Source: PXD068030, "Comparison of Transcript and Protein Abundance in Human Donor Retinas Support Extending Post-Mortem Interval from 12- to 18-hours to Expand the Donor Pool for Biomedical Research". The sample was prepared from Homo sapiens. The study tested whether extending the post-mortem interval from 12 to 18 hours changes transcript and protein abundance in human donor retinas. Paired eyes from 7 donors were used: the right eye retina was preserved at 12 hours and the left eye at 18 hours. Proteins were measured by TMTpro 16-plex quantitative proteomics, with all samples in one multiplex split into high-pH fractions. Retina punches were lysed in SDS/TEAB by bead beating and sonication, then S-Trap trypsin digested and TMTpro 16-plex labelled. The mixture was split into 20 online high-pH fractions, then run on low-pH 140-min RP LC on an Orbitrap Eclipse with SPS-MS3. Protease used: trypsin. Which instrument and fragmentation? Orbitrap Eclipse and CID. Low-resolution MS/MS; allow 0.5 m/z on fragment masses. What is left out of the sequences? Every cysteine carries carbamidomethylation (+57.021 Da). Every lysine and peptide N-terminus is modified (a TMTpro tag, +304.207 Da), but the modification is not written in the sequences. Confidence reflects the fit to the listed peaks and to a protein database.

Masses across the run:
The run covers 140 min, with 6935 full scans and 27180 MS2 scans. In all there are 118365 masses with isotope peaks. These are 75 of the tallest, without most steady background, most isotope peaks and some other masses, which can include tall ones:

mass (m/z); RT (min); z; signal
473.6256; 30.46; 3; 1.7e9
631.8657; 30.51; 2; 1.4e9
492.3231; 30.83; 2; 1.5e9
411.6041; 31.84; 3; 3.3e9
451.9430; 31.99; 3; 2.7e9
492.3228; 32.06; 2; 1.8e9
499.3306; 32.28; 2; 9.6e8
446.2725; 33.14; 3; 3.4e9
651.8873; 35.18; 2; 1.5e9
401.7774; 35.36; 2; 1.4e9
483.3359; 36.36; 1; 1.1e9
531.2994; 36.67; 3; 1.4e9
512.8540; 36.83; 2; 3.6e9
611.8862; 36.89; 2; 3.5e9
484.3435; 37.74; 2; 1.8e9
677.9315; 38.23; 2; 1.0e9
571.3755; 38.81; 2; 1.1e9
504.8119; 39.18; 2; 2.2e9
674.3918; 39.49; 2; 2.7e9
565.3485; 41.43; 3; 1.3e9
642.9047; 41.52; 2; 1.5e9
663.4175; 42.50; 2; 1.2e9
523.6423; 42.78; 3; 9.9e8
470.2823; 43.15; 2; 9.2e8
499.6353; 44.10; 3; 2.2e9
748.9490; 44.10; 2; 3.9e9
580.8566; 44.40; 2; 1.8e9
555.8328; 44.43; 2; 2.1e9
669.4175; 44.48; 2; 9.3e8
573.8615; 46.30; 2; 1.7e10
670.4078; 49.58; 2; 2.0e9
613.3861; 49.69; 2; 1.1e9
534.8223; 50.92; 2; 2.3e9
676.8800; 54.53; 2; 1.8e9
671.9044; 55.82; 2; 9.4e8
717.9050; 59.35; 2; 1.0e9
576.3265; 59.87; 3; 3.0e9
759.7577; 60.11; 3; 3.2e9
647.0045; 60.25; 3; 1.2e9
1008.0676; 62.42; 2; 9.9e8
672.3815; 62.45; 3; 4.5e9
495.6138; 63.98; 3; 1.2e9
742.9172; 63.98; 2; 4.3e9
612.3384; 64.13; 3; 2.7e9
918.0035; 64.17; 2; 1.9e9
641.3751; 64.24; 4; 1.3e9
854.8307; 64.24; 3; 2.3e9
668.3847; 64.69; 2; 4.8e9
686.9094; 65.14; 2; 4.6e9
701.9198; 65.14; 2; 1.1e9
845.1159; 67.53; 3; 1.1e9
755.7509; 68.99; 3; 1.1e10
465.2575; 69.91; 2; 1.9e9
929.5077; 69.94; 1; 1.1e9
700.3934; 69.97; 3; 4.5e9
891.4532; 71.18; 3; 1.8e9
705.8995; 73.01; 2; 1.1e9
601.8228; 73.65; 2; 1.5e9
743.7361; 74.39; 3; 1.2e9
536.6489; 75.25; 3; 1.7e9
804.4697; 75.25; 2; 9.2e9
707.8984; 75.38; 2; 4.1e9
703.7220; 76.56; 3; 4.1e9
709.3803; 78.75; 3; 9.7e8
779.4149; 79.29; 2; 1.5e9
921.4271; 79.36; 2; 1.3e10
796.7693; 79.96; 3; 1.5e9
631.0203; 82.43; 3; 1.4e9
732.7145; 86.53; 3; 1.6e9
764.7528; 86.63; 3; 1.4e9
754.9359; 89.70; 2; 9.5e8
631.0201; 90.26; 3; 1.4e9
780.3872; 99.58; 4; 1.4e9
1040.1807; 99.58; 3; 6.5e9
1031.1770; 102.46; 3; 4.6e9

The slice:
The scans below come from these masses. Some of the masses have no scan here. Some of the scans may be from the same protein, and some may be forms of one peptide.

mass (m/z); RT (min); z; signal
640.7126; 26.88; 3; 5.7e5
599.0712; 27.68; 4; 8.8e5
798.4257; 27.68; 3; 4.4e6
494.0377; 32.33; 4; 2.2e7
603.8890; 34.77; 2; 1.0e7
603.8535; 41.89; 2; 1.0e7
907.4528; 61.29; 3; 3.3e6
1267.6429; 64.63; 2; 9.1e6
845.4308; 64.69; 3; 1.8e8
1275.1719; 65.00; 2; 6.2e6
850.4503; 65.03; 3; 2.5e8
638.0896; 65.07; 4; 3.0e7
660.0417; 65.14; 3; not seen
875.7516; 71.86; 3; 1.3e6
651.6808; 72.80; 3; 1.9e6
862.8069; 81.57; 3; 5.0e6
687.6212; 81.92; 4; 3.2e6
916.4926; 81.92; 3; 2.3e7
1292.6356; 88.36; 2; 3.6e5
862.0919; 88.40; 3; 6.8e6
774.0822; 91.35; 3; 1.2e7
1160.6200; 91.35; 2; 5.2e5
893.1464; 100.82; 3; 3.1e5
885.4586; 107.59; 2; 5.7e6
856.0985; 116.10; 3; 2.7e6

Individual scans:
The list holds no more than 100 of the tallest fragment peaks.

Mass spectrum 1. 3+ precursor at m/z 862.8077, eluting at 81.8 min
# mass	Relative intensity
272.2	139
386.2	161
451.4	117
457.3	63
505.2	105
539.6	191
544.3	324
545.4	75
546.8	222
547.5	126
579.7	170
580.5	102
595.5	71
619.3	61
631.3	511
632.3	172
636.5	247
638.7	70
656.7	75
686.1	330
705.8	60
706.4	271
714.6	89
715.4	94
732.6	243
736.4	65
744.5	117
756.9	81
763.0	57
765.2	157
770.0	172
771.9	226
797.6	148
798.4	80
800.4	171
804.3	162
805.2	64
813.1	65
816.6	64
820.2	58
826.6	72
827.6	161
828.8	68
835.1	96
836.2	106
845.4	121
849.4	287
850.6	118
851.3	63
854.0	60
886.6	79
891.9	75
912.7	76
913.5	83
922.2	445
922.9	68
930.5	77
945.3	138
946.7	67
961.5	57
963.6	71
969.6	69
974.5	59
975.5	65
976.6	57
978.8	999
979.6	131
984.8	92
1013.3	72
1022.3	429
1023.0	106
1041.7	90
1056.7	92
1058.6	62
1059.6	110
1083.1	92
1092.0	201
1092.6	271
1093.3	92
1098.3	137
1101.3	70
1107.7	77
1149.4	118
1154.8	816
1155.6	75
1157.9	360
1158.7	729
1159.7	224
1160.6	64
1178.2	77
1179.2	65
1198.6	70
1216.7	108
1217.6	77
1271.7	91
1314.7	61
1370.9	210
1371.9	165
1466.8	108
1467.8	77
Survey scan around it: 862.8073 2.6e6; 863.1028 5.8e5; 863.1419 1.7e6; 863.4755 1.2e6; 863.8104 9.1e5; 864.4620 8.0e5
Labelled peaks:
mz,ion
272.2,y(2)
386.2,y(3)
457.3,y(4)
544.3,y(5)
631.3,y(6)
744.5,y(7)
930.5,y(9)
1058.6,y(10)
580.5,y(11)^2
1216.7,y(12)
736.4,b(4)
849.4,b(5)
946.7,b(6)
1059.6,b(7)
1158.7,b(8)
1271.7,b(9)
1370.9,b(10)
686.1,b(10)^2
714.6,b(11)^2
765.2,b(12)^2
886.6,b(14)^2
922.2,b(15)^2
978.8,b(16)^2
1022.3,b(17)^2
1101.3,b(19)^2
1157.9,b(20)^2
1198.6,y(12)-18
820.2,b(13)-18^2
969.6,b(16)-18^2
1056.7,b(18)-18^2
1149.4,b(20)-18^2
545.4,y(5)+i
632.3,y(6)+i
850.6,b(5)+i
1217.6,y(12)+i
1371.9,b(10)+i
What it could be:
#1 NTSEIPLVLVGTQDAISSANPR - 0.99

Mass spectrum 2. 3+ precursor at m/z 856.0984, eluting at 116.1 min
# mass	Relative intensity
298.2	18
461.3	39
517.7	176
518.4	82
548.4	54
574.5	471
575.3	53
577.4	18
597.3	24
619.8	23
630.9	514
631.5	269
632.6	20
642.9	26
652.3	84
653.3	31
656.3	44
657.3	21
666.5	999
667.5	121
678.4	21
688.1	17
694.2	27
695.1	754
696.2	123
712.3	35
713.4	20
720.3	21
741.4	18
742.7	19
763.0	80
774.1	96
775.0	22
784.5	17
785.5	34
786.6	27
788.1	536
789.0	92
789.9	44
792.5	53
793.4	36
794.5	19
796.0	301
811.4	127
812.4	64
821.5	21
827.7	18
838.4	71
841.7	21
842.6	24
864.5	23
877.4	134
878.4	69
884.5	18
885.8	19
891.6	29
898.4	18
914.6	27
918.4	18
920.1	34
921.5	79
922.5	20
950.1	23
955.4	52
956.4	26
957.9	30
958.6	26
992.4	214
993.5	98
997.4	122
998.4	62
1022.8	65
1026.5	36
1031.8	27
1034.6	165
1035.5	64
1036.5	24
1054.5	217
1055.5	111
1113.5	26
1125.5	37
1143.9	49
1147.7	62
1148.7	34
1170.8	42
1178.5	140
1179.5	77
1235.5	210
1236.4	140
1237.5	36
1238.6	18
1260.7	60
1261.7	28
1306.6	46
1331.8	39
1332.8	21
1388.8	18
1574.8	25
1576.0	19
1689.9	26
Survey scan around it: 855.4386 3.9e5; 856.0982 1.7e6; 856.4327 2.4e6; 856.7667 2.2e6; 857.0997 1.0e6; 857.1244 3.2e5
Labelled peaks:
mz,ion
652.3,y(6)
877.4,y(8)
992.4,y(9)
1178.5,y(10)
1235.5,y(11)
1306.6,y(12)
864.5,b(5)
921.5,b(6)
1034.6,b(7)
517.7,b(7)^2
1147.7,b(8)
574.5,b(8)^2
1260.7,b(9)
630.9,b(9)^2
1331.8,b(10)
666.5,b(10)^2
1388.8,b(11)
695.1,b(11)^2
1574.8,b(12)
788.1,b(12)^2
1689.9,b(13)
653.3,y(6)+i
878.4,y(8)+i
922.5,b(6)+i
993.5,y(9)+i
1035.5,b(7)+i
1148.7,b(8)+i
1179.5,y(10)+i
1236.4,y(11)+i
1261.7,b(9)+i
1332.8,b(10)+i
1576.0,b(12)+i
What it could be:
#1 EDLMAGIIIAGWDPQEGGQVY - 0.90

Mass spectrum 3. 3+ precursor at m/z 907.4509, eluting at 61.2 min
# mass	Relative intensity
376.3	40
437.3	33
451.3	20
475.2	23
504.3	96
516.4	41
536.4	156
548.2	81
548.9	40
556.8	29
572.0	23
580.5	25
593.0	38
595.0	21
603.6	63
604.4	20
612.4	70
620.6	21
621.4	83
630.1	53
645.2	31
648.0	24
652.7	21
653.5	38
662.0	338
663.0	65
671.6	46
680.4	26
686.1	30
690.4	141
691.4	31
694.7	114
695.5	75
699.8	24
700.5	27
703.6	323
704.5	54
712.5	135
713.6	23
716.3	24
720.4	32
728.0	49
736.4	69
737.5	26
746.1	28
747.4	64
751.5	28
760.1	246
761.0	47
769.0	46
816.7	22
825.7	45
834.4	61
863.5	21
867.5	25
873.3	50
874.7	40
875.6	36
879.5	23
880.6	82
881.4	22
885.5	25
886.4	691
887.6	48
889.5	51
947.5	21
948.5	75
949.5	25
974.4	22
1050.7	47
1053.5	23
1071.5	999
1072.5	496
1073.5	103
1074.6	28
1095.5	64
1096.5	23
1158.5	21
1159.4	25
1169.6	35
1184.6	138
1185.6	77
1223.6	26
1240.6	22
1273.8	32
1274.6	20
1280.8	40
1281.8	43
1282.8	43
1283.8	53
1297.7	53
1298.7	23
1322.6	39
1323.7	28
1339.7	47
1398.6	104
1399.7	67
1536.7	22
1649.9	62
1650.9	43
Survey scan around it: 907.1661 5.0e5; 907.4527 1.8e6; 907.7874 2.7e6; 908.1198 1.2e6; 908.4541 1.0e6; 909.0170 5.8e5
Labelled peaks:
mz,ion
621.4,y(5)
736.4,y(6)
873.3,y(7)
974.4,y(8)
1071.5,y(9)
536.4,y(9)^2
1184.6,y(10)
1297.7,y(11)
1398.6,y(12)
699.8,y(12)^2
376.3,b(1)
504.3,b(2)
690.4,b(3)
747.4,b(4)
834.4,b(5)
948.5,b(6)
1095.5,b(7)
548.2,b(7)^2
1223.6,b(8)
1322.6,b(9)
662.0,b(9)^2
712.5,b(10)^2
1536.7,b(11)
1649.9,b(12)
1273.8,b(20)^2
1053.5,y(9)-18
703.6,b(10)-18^2
760.1,b(11)-18^2
691.4,b(3)+i
737.5,y(6)+i
949.5,b(6)+i
1072.5,y(9)+i
1096.5,b(7)+i
1185.6,y(10)+i
1298.7,y(11)+i
1323.7,b(9)+i
1399.7,y(12)+i
1650.9,b(12)+i
What it could be:
#1 AQWGSNM(+15.99)QVTLIPTHDSEVMR - 0.99

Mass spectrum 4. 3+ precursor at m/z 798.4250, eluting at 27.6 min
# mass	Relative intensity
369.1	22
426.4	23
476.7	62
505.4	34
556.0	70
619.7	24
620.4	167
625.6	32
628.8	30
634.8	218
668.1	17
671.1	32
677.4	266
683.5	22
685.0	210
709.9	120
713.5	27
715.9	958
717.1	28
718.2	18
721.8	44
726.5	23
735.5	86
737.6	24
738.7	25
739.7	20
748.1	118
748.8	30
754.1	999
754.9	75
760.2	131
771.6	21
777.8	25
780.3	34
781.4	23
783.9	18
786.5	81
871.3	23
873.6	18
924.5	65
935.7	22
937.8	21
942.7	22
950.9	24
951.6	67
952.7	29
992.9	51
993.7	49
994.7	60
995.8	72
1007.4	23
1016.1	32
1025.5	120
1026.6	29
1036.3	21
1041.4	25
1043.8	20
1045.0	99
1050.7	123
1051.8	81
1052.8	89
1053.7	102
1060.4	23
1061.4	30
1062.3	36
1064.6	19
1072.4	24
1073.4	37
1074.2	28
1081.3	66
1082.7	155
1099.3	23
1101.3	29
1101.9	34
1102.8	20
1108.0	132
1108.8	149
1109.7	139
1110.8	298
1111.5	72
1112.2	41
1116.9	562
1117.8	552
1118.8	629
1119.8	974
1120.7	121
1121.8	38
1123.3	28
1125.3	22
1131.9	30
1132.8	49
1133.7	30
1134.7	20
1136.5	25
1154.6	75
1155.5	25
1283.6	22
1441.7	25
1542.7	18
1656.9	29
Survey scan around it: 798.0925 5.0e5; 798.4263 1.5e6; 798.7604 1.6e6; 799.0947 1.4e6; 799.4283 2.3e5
Labelled peaks:
mz,ion
1025.5,y(6)
1154.6,y(7)
1283.6,y(8)
1441.7,y(10)
1542.7,y(11)
1656.9,y(12)
737.6,b(1)
1110.8,b(5)
620.4,b(6)^2
685.0,b(7)^2
735.5,b(8)^2
951.6,b(9)^2
634.8,b(9)^3
677.4,b(10)^3
715.9,b(11)^3
754.1,b(12)^3
1082.7,a(5)
1026.6,y(6)+i
1155.5,y(7)+i
What it could be:
#1 KNTGTEETKQDDD - 0.90

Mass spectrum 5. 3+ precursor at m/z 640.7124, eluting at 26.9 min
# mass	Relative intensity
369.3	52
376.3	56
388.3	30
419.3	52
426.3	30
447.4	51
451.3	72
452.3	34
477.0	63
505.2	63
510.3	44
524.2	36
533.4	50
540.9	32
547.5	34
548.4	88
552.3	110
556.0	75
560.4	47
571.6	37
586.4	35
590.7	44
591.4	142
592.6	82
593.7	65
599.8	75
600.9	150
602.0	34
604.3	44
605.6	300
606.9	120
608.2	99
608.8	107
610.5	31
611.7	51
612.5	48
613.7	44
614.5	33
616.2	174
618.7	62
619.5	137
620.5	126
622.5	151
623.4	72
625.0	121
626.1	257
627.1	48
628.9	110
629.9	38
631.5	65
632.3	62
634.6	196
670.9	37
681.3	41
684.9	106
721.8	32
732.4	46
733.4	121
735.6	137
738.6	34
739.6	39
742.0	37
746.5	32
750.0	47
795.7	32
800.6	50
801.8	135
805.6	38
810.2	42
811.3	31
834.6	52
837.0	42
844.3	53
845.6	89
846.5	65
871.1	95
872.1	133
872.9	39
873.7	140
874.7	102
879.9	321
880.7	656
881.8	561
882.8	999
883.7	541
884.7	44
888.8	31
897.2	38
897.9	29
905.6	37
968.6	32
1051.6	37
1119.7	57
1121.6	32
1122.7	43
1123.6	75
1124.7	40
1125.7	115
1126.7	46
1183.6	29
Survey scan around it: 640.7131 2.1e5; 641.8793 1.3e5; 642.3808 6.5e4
Against scan 4, this peptide measures about 473.14 Da lighter. The peaks in common include that scan's b(7)^2 and b(8)^2. Moved by the same mass: scan 4's y(6) to 552.3 (y(2) here), y(7) to 681.3 (y(3) here), y(10) to 968.6 (y(6) here), y(12) to 1183.6 (y(8) here).
Labelled peaks:
mz,ion
451.3,y(1)
552.3,y(2)
681.3,y(3)
968.6,y(6)
1183.6,y(8)
684.9,b(7)^2
735.6,b(8)^2
What it could be:
#1 KNTGTEETK - 0.90

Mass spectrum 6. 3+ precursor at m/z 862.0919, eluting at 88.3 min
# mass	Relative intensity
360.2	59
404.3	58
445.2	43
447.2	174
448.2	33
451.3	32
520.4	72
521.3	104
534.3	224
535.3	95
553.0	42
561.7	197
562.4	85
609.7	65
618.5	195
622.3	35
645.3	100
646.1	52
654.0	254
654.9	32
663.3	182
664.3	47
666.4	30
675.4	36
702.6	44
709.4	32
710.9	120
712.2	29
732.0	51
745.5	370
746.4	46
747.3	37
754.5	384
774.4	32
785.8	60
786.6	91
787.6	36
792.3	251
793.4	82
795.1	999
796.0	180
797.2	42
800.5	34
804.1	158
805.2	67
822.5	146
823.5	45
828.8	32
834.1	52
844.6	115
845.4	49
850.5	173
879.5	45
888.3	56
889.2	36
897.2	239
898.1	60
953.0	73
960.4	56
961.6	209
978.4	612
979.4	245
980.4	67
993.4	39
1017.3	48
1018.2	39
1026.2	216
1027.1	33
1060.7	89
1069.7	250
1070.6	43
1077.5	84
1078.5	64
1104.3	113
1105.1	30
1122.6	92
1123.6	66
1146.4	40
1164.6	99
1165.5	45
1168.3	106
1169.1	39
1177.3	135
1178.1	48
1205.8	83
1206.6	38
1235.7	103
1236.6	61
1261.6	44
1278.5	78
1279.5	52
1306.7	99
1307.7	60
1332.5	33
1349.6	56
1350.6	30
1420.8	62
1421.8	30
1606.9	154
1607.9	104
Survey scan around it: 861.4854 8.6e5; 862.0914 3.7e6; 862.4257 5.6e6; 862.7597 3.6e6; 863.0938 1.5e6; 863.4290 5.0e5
Labelled peaks:
mz,ion
360.2,y(3)
447.2,y(4)
534.3,y(5)
663.3,y(6)
792.3,y(7)
978.4,y(8)
1077.5,y(9)
1164.6,y(10)
1278.5,y(11)
1349.6,y(12)
675.4,y(12)^2
732.0,y(13)^2
404.3,b(1)
622.3,b(3)
709.4,b(4)
822.5,b(5)
879.5,b(6)
993.4,b(7)
1122.6,b(8)
1235.7,b(9)
618.5,b(9)^2
1306.7,b(10)
654.0,b(10)^2
1420.8,b(11)
710.9,b(11)^2
754.5,b(12)^2
1606.9,b(13)
804.1,b(13)^2
897.2,b(14)^2
961.6,b(15)^2
1026.2,b(16)^2
1069.7,b(17)^2
1177.3,b(19)^2
1205.8,b(20)^2
645.3,y(6)-18
774.4,y(7)-18
960.4,y(8)-18
1261.6,y(11)-17
1332.5,y(12)-17
844.6,y(15)-18^2
745.5,b(12)-18^2
795.1,b(13)-18^2
1060.7,b(17)-18^2
1104.3,b(18)-18^2
1168.3,b(19)-18^2
448.2,y(4)+i
646.1,y(6)-18+i
664.3,y(6)+i
793.4,y(7)+i
823.5,b(5)+i
979.4,y(8)+i
1078.5,y(9)+i
1123.6,b(8)+i
1165.5,y(10)+i
1236.6,b(9)+i
1279.5,y(11)+i
1307.7,b(10)+i
1350.6,y(12)+i
1421.8,b(11)+i
1607.9,b(13)+i
What it could be:
#1 VMSSIGNELANSVWEESSQGR - 0.99

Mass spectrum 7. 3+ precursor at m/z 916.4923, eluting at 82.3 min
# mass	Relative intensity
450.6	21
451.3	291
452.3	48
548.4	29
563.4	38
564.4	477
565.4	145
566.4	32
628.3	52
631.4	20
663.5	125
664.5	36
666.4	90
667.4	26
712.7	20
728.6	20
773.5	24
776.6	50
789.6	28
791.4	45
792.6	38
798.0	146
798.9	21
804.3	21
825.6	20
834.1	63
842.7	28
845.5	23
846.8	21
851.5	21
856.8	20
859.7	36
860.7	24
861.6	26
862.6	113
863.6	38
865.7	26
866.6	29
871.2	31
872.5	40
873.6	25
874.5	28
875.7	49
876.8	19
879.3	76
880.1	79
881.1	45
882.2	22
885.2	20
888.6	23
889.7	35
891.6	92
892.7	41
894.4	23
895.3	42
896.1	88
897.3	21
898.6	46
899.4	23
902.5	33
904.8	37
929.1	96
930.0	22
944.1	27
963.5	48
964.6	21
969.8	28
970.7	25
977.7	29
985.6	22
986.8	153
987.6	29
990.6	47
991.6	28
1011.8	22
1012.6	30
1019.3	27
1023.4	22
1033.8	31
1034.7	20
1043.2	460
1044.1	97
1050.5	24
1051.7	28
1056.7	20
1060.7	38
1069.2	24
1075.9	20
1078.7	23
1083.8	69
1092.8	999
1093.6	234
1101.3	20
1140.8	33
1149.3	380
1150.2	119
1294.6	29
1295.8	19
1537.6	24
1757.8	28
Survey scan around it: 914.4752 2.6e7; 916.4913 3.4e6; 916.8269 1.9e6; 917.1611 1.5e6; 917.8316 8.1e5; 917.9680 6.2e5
Labelled peaks:
mz,ion
451.3,y(1)
564.4,y(2)
663.5,y(3)
776.6,y(4)
891.6,y(5)
990.6,y(6)
666.4,b(3)
862.6,b(5)
963.5,b(6)
1294.6,b(9)
798.0,b(12)^2
1757.8,b(13)
929.1,b(14)^2
986.8,b(15)^2
1043.2,b(16)^2
1092.8,b(17)^2
1149.3,b(18)^2
452.3,y(1)+i
664.5,y(3)+i
667.4,b(3)+i
863.6,b(5)+i
892.7,y(5)+i
964.6,b(6)+i
991.6,y(6)+i
1295.8,b(9)+i
What it could be:
#1 PYTPVTSDEDQGYVDLVIK - 0.99

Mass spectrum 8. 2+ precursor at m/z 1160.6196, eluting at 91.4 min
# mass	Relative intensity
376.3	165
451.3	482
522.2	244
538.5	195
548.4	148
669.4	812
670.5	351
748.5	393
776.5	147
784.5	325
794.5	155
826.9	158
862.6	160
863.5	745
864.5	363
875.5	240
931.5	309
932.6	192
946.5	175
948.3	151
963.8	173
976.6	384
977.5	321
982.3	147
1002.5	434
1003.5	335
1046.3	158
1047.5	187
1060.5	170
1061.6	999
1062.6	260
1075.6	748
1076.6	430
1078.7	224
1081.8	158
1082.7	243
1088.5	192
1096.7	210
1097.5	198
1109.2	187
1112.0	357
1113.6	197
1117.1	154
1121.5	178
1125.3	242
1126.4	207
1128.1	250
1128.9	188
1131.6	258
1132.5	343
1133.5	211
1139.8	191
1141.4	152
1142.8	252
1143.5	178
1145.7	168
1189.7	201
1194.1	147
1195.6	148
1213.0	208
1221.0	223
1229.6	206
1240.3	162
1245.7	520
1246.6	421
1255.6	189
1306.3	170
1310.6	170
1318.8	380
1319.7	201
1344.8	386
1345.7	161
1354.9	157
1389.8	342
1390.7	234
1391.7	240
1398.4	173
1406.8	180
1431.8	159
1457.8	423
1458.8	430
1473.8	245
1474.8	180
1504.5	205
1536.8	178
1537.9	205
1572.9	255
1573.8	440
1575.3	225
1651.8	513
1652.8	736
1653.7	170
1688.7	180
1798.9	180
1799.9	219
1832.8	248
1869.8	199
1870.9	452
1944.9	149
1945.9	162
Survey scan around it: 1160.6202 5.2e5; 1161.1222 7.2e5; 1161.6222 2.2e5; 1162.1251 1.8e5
Labelled peaks:
mz,ion
451.3,y(1)
522.2,y(2)
669.4,y(3)
784.5,y(4)
931.5,y(5)
1002.5,y(6)
1131.6,y(7)
1245.7,y(8)
1344.8,y(9)
1457.8,y(10)
1572.9,y(11)
1944.9,y(15)
376.3,b(1)
748.5,b(5)
863.5,b(6)
976.6,b(7)
1075.6,b(8)
1189.7,b(9)
1318.8,b(10)
1389.8,b(11)
1536.8,b(12)
1651.8,b(13)
1798.9,b(14)
1869.8,b(15)
1113.6,y(7)-18
670.5,y(3)+i
864.5,b(6)+i
932.6,y(5)+i
1003.5,y(6)+i
1076.6,b(8)+i
1246.6,y(8)+i
1319.7,b(10)+i
1345.7,y(9)+i
1390.7,b(11)+i
1458.8,y(10)+i
1537.9,b(12)+i
1799.9,b(14)+i
1945.9,y(15)+i
What it could be:
#1 ALGSDDLVNEAFDFAK - 0.99

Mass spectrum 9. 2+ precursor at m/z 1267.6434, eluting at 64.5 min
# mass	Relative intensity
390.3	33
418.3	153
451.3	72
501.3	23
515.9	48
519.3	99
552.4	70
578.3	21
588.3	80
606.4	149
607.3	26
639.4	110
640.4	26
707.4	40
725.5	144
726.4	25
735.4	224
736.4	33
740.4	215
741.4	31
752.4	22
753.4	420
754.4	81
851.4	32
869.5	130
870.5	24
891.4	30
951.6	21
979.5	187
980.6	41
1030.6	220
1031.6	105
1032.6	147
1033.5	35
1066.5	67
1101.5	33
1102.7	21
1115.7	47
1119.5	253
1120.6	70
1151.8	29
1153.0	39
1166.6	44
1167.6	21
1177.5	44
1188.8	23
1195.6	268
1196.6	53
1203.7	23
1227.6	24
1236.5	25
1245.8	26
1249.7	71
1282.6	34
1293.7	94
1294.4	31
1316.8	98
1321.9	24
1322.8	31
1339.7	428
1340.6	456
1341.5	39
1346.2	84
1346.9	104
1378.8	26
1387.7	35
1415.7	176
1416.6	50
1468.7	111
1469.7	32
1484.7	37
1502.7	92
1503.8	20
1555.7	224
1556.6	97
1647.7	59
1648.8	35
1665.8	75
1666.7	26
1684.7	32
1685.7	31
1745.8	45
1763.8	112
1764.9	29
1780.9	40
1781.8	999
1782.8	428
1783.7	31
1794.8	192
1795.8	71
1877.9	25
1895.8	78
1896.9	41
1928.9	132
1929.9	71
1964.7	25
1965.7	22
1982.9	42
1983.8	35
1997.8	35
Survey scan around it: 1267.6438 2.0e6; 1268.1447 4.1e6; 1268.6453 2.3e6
Labelled peaks:
mz,ion
451.3,y(1)
552.4,y(2)
639.4,y(3)
740.4,y(4)
869.5,y(5)
1032.6,y(6)
1119.5,y(7)
1282.6,y(8)
1339.7,y(9)
1468.7,y(10)
1555.7,y(11)
1684.7,y(12)
1781.8,y(13)
891.4,y(13)^2
1928.9,y(14)
418.3,b(1)
519.3,b(2)
606.4,b(3)
753.4,b(4)
979.5,b(6)
1066.5,b(7)
1195.6,b(8)
1415.7,b(10)
1502.7,b(11)
1665.8,b(12)
1794.8,b(13)
1895.8,b(14)
1982.9,b(15)
851.4,y(5)-18
1101.5,y(7)-18
1763.8,y(13)-18
1997.8,y(15)-18
501.3,b(2)-18
588.3,b(3)-18
735.4,b(4)-18
1177.5,b(8)-18
1484.7,b(11)-18
1647.7,b(12)-18
1877.9,b(14)-18
390.3,a(1)
578.3,a(3)
725.5,a(4)
951.6,a(6)
1387.7,a(10)
607.3,b(3)+i
640.4,y(3)+i
741.4,y(4)+i
754.4,b(4)+i
870.5,y(5)+i
980.6,b(6)+i
1033.5,y(6)+i
1120.6,y(7)+i
1196.6,b(8)+i
1416.6,b(10)+i
1469.7,y(10)+i
1503.8,b(11)+i
1556.6,y(11)+i
1648.8,b(12)-18+i
1685.7,y(12)+i
1782.8,y(13)+i
1795.8,b(13)+i
1896.9,b(14)+i
1929.9,y(14)+i
1983.8,b(15)+i
What it could be:
#1 ITSFPESEGYSYETSTK - 0.99

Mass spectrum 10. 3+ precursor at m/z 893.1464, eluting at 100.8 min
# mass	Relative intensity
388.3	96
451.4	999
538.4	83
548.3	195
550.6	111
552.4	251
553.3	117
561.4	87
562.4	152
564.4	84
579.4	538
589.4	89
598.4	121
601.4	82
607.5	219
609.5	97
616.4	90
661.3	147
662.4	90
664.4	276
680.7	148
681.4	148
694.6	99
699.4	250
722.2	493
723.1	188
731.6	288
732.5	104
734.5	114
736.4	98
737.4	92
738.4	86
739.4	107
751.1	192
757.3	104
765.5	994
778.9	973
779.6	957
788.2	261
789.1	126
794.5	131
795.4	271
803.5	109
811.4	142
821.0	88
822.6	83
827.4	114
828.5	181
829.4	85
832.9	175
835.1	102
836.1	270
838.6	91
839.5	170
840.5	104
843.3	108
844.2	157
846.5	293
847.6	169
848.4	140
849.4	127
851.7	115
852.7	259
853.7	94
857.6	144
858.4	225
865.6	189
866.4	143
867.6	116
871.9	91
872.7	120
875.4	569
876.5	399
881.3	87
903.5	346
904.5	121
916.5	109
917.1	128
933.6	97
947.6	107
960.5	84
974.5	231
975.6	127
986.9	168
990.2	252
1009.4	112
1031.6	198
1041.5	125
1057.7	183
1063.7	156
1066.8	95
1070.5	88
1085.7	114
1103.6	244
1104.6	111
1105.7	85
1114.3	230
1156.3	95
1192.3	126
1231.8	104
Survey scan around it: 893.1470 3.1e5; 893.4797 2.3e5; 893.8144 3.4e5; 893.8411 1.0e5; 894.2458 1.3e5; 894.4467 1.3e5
Labelled peaks:
mz,ion
451.4,y(1)
552.4,y(2)
699.4,y(3)
846.5,y(4)
903.5,y(5)
974.5,y(6)
1103.6,y(7)
561.4,b(3)
803.5,b(5)
1031.6,b(7)
1231.8,b(9)
616.4,b(9)^2
731.6,b(11)^2
788.2,b(12)^2
852.7,b(13)^2
916.5,b(15)^2
990.2,b(16)^2
1063.7,b(17)^2
1114.3,b(18)^2
828.5,y(4)-18
778.9,b(12)-18^2
553.3,y(2)+i
847.6,y(4)+i
904.5,y(5)+i
975.6,y(6)+i
1104.6,y(7)+i
What it could be:
#1 ANALEEVSIETIEAGFM(+15.99)TK - 0.90

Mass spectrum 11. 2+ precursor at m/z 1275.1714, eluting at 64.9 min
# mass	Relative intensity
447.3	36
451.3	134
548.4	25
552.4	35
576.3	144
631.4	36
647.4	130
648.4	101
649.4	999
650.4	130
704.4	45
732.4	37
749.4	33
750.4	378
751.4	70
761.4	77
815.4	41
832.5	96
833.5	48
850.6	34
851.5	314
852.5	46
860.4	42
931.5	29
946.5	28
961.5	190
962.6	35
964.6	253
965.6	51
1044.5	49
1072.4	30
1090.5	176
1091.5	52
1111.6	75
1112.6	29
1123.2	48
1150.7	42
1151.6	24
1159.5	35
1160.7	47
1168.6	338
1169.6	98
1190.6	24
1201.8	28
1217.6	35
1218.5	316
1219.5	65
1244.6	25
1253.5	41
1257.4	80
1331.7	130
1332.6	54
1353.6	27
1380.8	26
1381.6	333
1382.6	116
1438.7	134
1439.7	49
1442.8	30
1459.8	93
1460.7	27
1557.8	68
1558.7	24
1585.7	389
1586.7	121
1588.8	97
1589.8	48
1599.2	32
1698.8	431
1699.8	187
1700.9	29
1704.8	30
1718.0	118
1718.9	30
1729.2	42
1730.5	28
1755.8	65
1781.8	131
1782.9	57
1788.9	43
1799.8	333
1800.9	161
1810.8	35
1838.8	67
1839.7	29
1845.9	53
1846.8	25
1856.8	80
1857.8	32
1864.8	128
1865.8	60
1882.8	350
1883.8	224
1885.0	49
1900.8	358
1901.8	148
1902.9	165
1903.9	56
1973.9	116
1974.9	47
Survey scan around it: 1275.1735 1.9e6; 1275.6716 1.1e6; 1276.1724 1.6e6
Labelled peaks:
mz,ion
451.3,y(1)
552.4,y(2)
649.4,y(3)
750.4,y(4)
851.5,y(5)
964.6,y(6)
1111.6,y(7)
1168.6,y(8)
1331.7,y(9)
1459.8,y(10)
1588.8,y(11)
1718.0,y(12)
1788.9,y(13)
1845.9,y(14)
1902.9,y(15)
1973.9,y(16)
447.3,b(2)
576.3,b(3)
647.4,b(4)
704.4,b(5)
761.4,b(6)
832.5,b(7)
961.5,b(8)
1090.5,b(9)
1218.5,b(10)
1381.6,b(11)
1438.7,b(12)
1585.7,b(13)
1698.8,b(14)
1799.8,b(15)
1900.8,b(16)
631.4,y(3)-18
732.4,y(4)-18
946.5,y(6)-18
1150.7,y(8)-18
1442.8,y(10)-17
1072.4,b(9)-18
1781.8,b(15)-18
1882.8,b(16)-18
548.4,a(3)
1190.6,a(10)
1353.6,a(11)
1557.8,a(13)
650.4,y(3)+i
751.4,y(4)+i
852.5,y(5)+i
962.6,b(8)+i
965.6,y(6)+i
1091.5,b(9)+i
1112.6,y(7)+i
1169.6,y(8)+i
1219.5,b(10)+i
1332.6,y(9)+i
1382.6,b(11)+i
1439.7,b(12)+i
1460.7,y(10)+i
1586.7,b(13)+i
1589.8,y(11)+i
1699.8,b(14)+i
1718.9,y(12)+i
1800.9,b(15)+i
1846.8,y(14)+i
1883.8,b(16)-18+i
1901.8,b(16)+i
1903.9,y(15)+i
1974.9,y(16)+i
What it could be:
#1 AAEAGGAEEQYGFLTTPTK - 0.99

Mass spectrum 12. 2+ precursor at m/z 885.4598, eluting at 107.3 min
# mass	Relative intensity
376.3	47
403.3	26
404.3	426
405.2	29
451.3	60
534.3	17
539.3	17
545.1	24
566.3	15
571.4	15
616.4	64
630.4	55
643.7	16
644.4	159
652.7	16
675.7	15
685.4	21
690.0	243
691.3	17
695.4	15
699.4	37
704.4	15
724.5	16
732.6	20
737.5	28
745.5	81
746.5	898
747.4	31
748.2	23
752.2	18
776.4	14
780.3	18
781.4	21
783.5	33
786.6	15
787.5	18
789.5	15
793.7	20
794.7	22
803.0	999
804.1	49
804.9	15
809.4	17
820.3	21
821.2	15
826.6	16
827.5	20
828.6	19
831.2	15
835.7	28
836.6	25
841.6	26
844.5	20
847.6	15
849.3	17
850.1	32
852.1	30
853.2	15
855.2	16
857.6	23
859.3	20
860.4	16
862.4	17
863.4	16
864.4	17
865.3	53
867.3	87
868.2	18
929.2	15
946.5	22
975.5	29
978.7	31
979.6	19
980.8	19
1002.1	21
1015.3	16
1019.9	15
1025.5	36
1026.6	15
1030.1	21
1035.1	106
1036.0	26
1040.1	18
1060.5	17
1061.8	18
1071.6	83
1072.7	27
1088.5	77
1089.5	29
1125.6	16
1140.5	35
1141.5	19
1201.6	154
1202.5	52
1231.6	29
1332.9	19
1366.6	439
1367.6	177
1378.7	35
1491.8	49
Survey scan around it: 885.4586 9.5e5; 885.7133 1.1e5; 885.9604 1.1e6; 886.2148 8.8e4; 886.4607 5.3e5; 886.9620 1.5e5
Labelled peaks:
mz,ion
699.4,y(5)
827.5,y(6)
1025.5,y(8)
1140.5,y(9)
1366.6,y(11)
404.3,b(1)
630.4,b(3)
745.5,b(4)
1071.6,b(7)
1231.6,b(8)
1378.7,b(9)
1491.8,b(10)
376.3,a(1)
405.2,b(1)+i
1026.6,y(8)+i
1072.7,b(7)+i
1141.5,y(9)+i
1367.6,y(11)+i
What it could be:
#1 VPEDPTQCFLLF - 0.99

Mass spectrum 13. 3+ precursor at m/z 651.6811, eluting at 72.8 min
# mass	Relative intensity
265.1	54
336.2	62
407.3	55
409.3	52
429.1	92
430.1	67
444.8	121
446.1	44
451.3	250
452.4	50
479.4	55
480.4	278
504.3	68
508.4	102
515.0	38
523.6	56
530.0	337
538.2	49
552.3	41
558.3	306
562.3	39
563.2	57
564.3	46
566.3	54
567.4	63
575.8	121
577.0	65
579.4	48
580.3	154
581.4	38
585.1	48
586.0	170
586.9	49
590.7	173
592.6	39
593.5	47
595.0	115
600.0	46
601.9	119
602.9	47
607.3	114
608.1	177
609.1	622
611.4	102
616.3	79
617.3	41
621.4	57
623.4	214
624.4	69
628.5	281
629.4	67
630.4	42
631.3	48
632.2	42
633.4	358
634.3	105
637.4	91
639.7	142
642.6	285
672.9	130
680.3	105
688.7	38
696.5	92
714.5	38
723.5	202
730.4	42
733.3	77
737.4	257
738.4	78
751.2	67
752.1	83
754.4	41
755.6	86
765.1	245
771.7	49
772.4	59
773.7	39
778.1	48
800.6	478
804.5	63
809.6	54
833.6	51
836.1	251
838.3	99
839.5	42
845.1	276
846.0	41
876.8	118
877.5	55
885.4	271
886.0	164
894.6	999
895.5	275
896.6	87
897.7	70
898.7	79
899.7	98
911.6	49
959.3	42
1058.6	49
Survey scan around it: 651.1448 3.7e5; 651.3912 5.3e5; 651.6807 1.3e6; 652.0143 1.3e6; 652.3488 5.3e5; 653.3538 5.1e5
Labelled peaks:
mz,ion
265.1,y(2)
336.2,y(3)
407.3,y(4)
508.4,y(5)
680.3,y(7)
737.4,y(8)
838.3,y(9)
1058.6,b(9)
530.0,b(9)^2
558.3,b(10)^2
609.1,b(11)^2
637.4,b(12)^2
672.9,b(13)^2
723.5,b(14)^2
845.1,b(17)^2
894.6,b(18)^2
628.5,b(12)-18^2
765.1,b(15)-18^2
800.6,b(16)-18^2
836.1,b(17)-18^2
738.4,y(8)+i
839.5,y(9)+i
What it could be:
#1 AAEAVAAAVGTGATTAAVM(+15.99) - 0.90

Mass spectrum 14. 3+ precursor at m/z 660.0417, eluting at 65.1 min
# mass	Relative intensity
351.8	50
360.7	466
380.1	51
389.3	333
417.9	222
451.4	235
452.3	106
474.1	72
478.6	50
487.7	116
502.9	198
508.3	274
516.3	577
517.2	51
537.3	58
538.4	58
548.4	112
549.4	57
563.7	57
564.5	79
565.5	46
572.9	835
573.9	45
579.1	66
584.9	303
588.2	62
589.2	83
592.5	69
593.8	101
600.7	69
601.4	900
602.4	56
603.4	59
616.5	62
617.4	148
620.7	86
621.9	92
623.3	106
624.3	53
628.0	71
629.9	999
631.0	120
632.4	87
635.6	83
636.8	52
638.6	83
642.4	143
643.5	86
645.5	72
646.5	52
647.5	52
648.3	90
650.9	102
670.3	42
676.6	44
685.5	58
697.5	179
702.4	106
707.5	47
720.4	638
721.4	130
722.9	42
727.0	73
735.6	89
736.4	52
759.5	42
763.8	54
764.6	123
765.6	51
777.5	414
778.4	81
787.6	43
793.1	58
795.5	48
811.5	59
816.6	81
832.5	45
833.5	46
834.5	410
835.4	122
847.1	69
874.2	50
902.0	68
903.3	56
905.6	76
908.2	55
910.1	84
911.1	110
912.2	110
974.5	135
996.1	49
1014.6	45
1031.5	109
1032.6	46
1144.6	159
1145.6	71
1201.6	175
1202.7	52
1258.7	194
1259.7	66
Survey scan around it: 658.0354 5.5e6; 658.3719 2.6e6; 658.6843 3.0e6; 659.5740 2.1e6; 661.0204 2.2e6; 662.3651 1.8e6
Labelled peaks:
mz,ion
451.4,y(1)
508.3,y(2)
623.3,y(3)
720.4,y(4)
360.7,y(4)^2
777.5,y(5)
389.3,y(5)^2
834.5,y(6)
417.9,y(6)^2
502.9,y(8)^2
538.4,y(9)^2
832.5,b(5)
974.5,b(7)
487.7,b(7)^2
1031.5,b(8)
516.3,b(8)^2
1144.6,b(9)
572.9,b(9)^2
1201.6,b(10)
601.4,b(10)^2
1258.7,b(11)
629.9,b(11)^2
764.6,b(14)^2
702.4,y(4)-18
624.3,y(3)+i
721.4,y(4)+i
778.4,y(5)+i
835.4,y(6)+i
1032.6,b(8)+i
1145.6,b(9)+i
1202.7,b(10)+i
1259.7,b(11)+i
What it could be:
#1 LGIEDAAGLGGPDGK - 0.99

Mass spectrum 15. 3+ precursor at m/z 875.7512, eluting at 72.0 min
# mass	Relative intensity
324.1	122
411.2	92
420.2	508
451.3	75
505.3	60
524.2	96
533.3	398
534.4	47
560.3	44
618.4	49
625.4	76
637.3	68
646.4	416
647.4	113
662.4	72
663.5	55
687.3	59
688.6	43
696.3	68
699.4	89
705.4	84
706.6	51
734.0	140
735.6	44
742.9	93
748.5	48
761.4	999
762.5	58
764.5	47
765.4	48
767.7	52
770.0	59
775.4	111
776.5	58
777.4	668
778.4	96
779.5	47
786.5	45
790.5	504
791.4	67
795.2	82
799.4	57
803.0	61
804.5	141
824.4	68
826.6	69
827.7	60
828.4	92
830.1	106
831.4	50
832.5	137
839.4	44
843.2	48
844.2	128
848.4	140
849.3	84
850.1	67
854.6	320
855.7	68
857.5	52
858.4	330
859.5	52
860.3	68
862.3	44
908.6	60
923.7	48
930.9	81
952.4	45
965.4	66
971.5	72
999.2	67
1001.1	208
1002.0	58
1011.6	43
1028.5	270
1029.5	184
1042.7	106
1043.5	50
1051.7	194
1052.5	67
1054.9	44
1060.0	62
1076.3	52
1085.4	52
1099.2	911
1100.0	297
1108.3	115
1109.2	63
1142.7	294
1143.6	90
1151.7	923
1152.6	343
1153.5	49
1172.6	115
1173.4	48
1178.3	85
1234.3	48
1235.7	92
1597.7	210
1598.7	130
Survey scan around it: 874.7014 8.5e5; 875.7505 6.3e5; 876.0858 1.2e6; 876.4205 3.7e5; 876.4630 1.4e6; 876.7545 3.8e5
Labelled peaks:
mz,ion
324.1,y(3)
411.2,y(4)
524.2,y(5)
625.4,y(6)
696.3,y(7)
824.4,y(8)
971.5,y(9)
1028.5,y(10)
839.4,b(4)
420.2,b(4)^2
1085.4,b(6)
1172.6,b(7)
699.4,b(9)^2
742.9,b(10)^2
1597.7,b(11)
799.4,b(11)^2
965.4,b(14)^2
1001.1,b(15)^2
1051.7,b(16)^2
1108.3,b(17)^2
1151.7,b(18)^2
1235.7,b(20)^2
952.4,b(5)-18
734.0,b(10)-18^2
790.5,b(11)-18^2
1042.7,b(16)-18^2
1099.2,b(17)-18^2
1142.7,b(18)-18^2
1178.3,b(19)-18^2
1029.5,y(10)+i
1173.4,b(7)+i
1598.7,b(11)+i
What it could be:
#1 CNPYMDSPQSIGFQATISAPH - 0.90

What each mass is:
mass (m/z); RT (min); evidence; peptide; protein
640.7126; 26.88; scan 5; KNTGTEETK; GUCY1B1
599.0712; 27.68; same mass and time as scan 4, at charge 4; KNTGTEETKQDDD; GUCY1B1
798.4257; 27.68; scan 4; KNTGTEETKQDDD; GUCY1B1
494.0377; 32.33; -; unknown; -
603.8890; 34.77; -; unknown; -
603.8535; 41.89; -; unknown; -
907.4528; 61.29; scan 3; AQWGSNM(+15.99)QVTLIPTHDSEVMR; MAP1B
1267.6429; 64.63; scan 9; ITSFPESEGYSYETSTK; MAP1B
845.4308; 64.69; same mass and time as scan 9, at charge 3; ITSFPESEGYSYETSTK; MAP1B
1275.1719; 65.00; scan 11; AAEAGGAEEQYGFLTTPTK; MAP1B
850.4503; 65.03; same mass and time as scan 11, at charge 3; AAEAGGAEEQYGFLTTPTK; MAP1B
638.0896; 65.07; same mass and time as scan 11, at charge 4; AAEAGGAEEQYGFLTTPTK; MAP1B
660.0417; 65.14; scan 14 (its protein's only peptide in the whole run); LGIEDAAGLGGPDGK; KCNC2 (rests on one peptide)
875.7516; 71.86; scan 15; CNPYMDSPQSIGFQATISAPH; PCMT1
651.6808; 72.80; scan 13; AAEAVAAAVGTGATTAAVM(+15.99); MAP1B
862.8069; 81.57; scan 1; NTSEIPLVLVGTQDAISSANPR; AGAP1
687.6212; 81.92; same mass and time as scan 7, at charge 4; PYTPVTSDEDQGYVDLVIK; CYB5R1
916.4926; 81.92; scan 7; PYTPVTSDEDQGYVDLVIK; CYB5R1
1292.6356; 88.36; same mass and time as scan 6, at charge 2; VMSSIGNELANSVWEESSQGR; AGAP1
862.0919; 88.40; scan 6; VMSSIGNELANSVWEESSQGR; AGAP1
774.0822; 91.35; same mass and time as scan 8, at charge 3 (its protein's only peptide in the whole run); ALGSDDLVNEAFDFAK; RORB (rests on one peptide)
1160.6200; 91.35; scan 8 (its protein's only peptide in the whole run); ALGSDDLVNEAFDFAK; RORB (rests on one peptide)
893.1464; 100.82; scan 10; ANALEEVSIETIEAGFM(+15.99)TK; IDH1
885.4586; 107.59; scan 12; VPEDPTQCFLLF; CYB5R1
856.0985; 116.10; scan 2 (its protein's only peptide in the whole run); EDLMAGIIIAGWDPQEGGQVY; PSMB6 (rests on one peptide)

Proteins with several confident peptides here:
- Scans 1 and 6: 2 peptides of Arf-GAP with GTPase, ANK repeat and PH domain-containing protein 1 (AGAP1, Q9UPQ3). These scans cover residues 167-188 and 676-696 of its 857 residues.
- Scans 3, 9, 11 and 13: 4 peptides of Microtubule-associated protein 1B (MAP1B, P46821). These scans cover residues 791-809, 1052-1070, 2014-2030 and 2410-2430 of its 2468 residues.
- Scans 4 and 5: 2 peptides of Guanylate cyclase soluble subunit beta-1 (GUCY1B1, Q02153). These scans cover residues 607-619 of its 619 residues.
- Scans 7 and 12: 2 peptides of NADH-cytochrome b5 reductase 1 (CYB5R1, Q9UHQ9). These scans cover residues 97-115 and 201-212 of its 305 residues.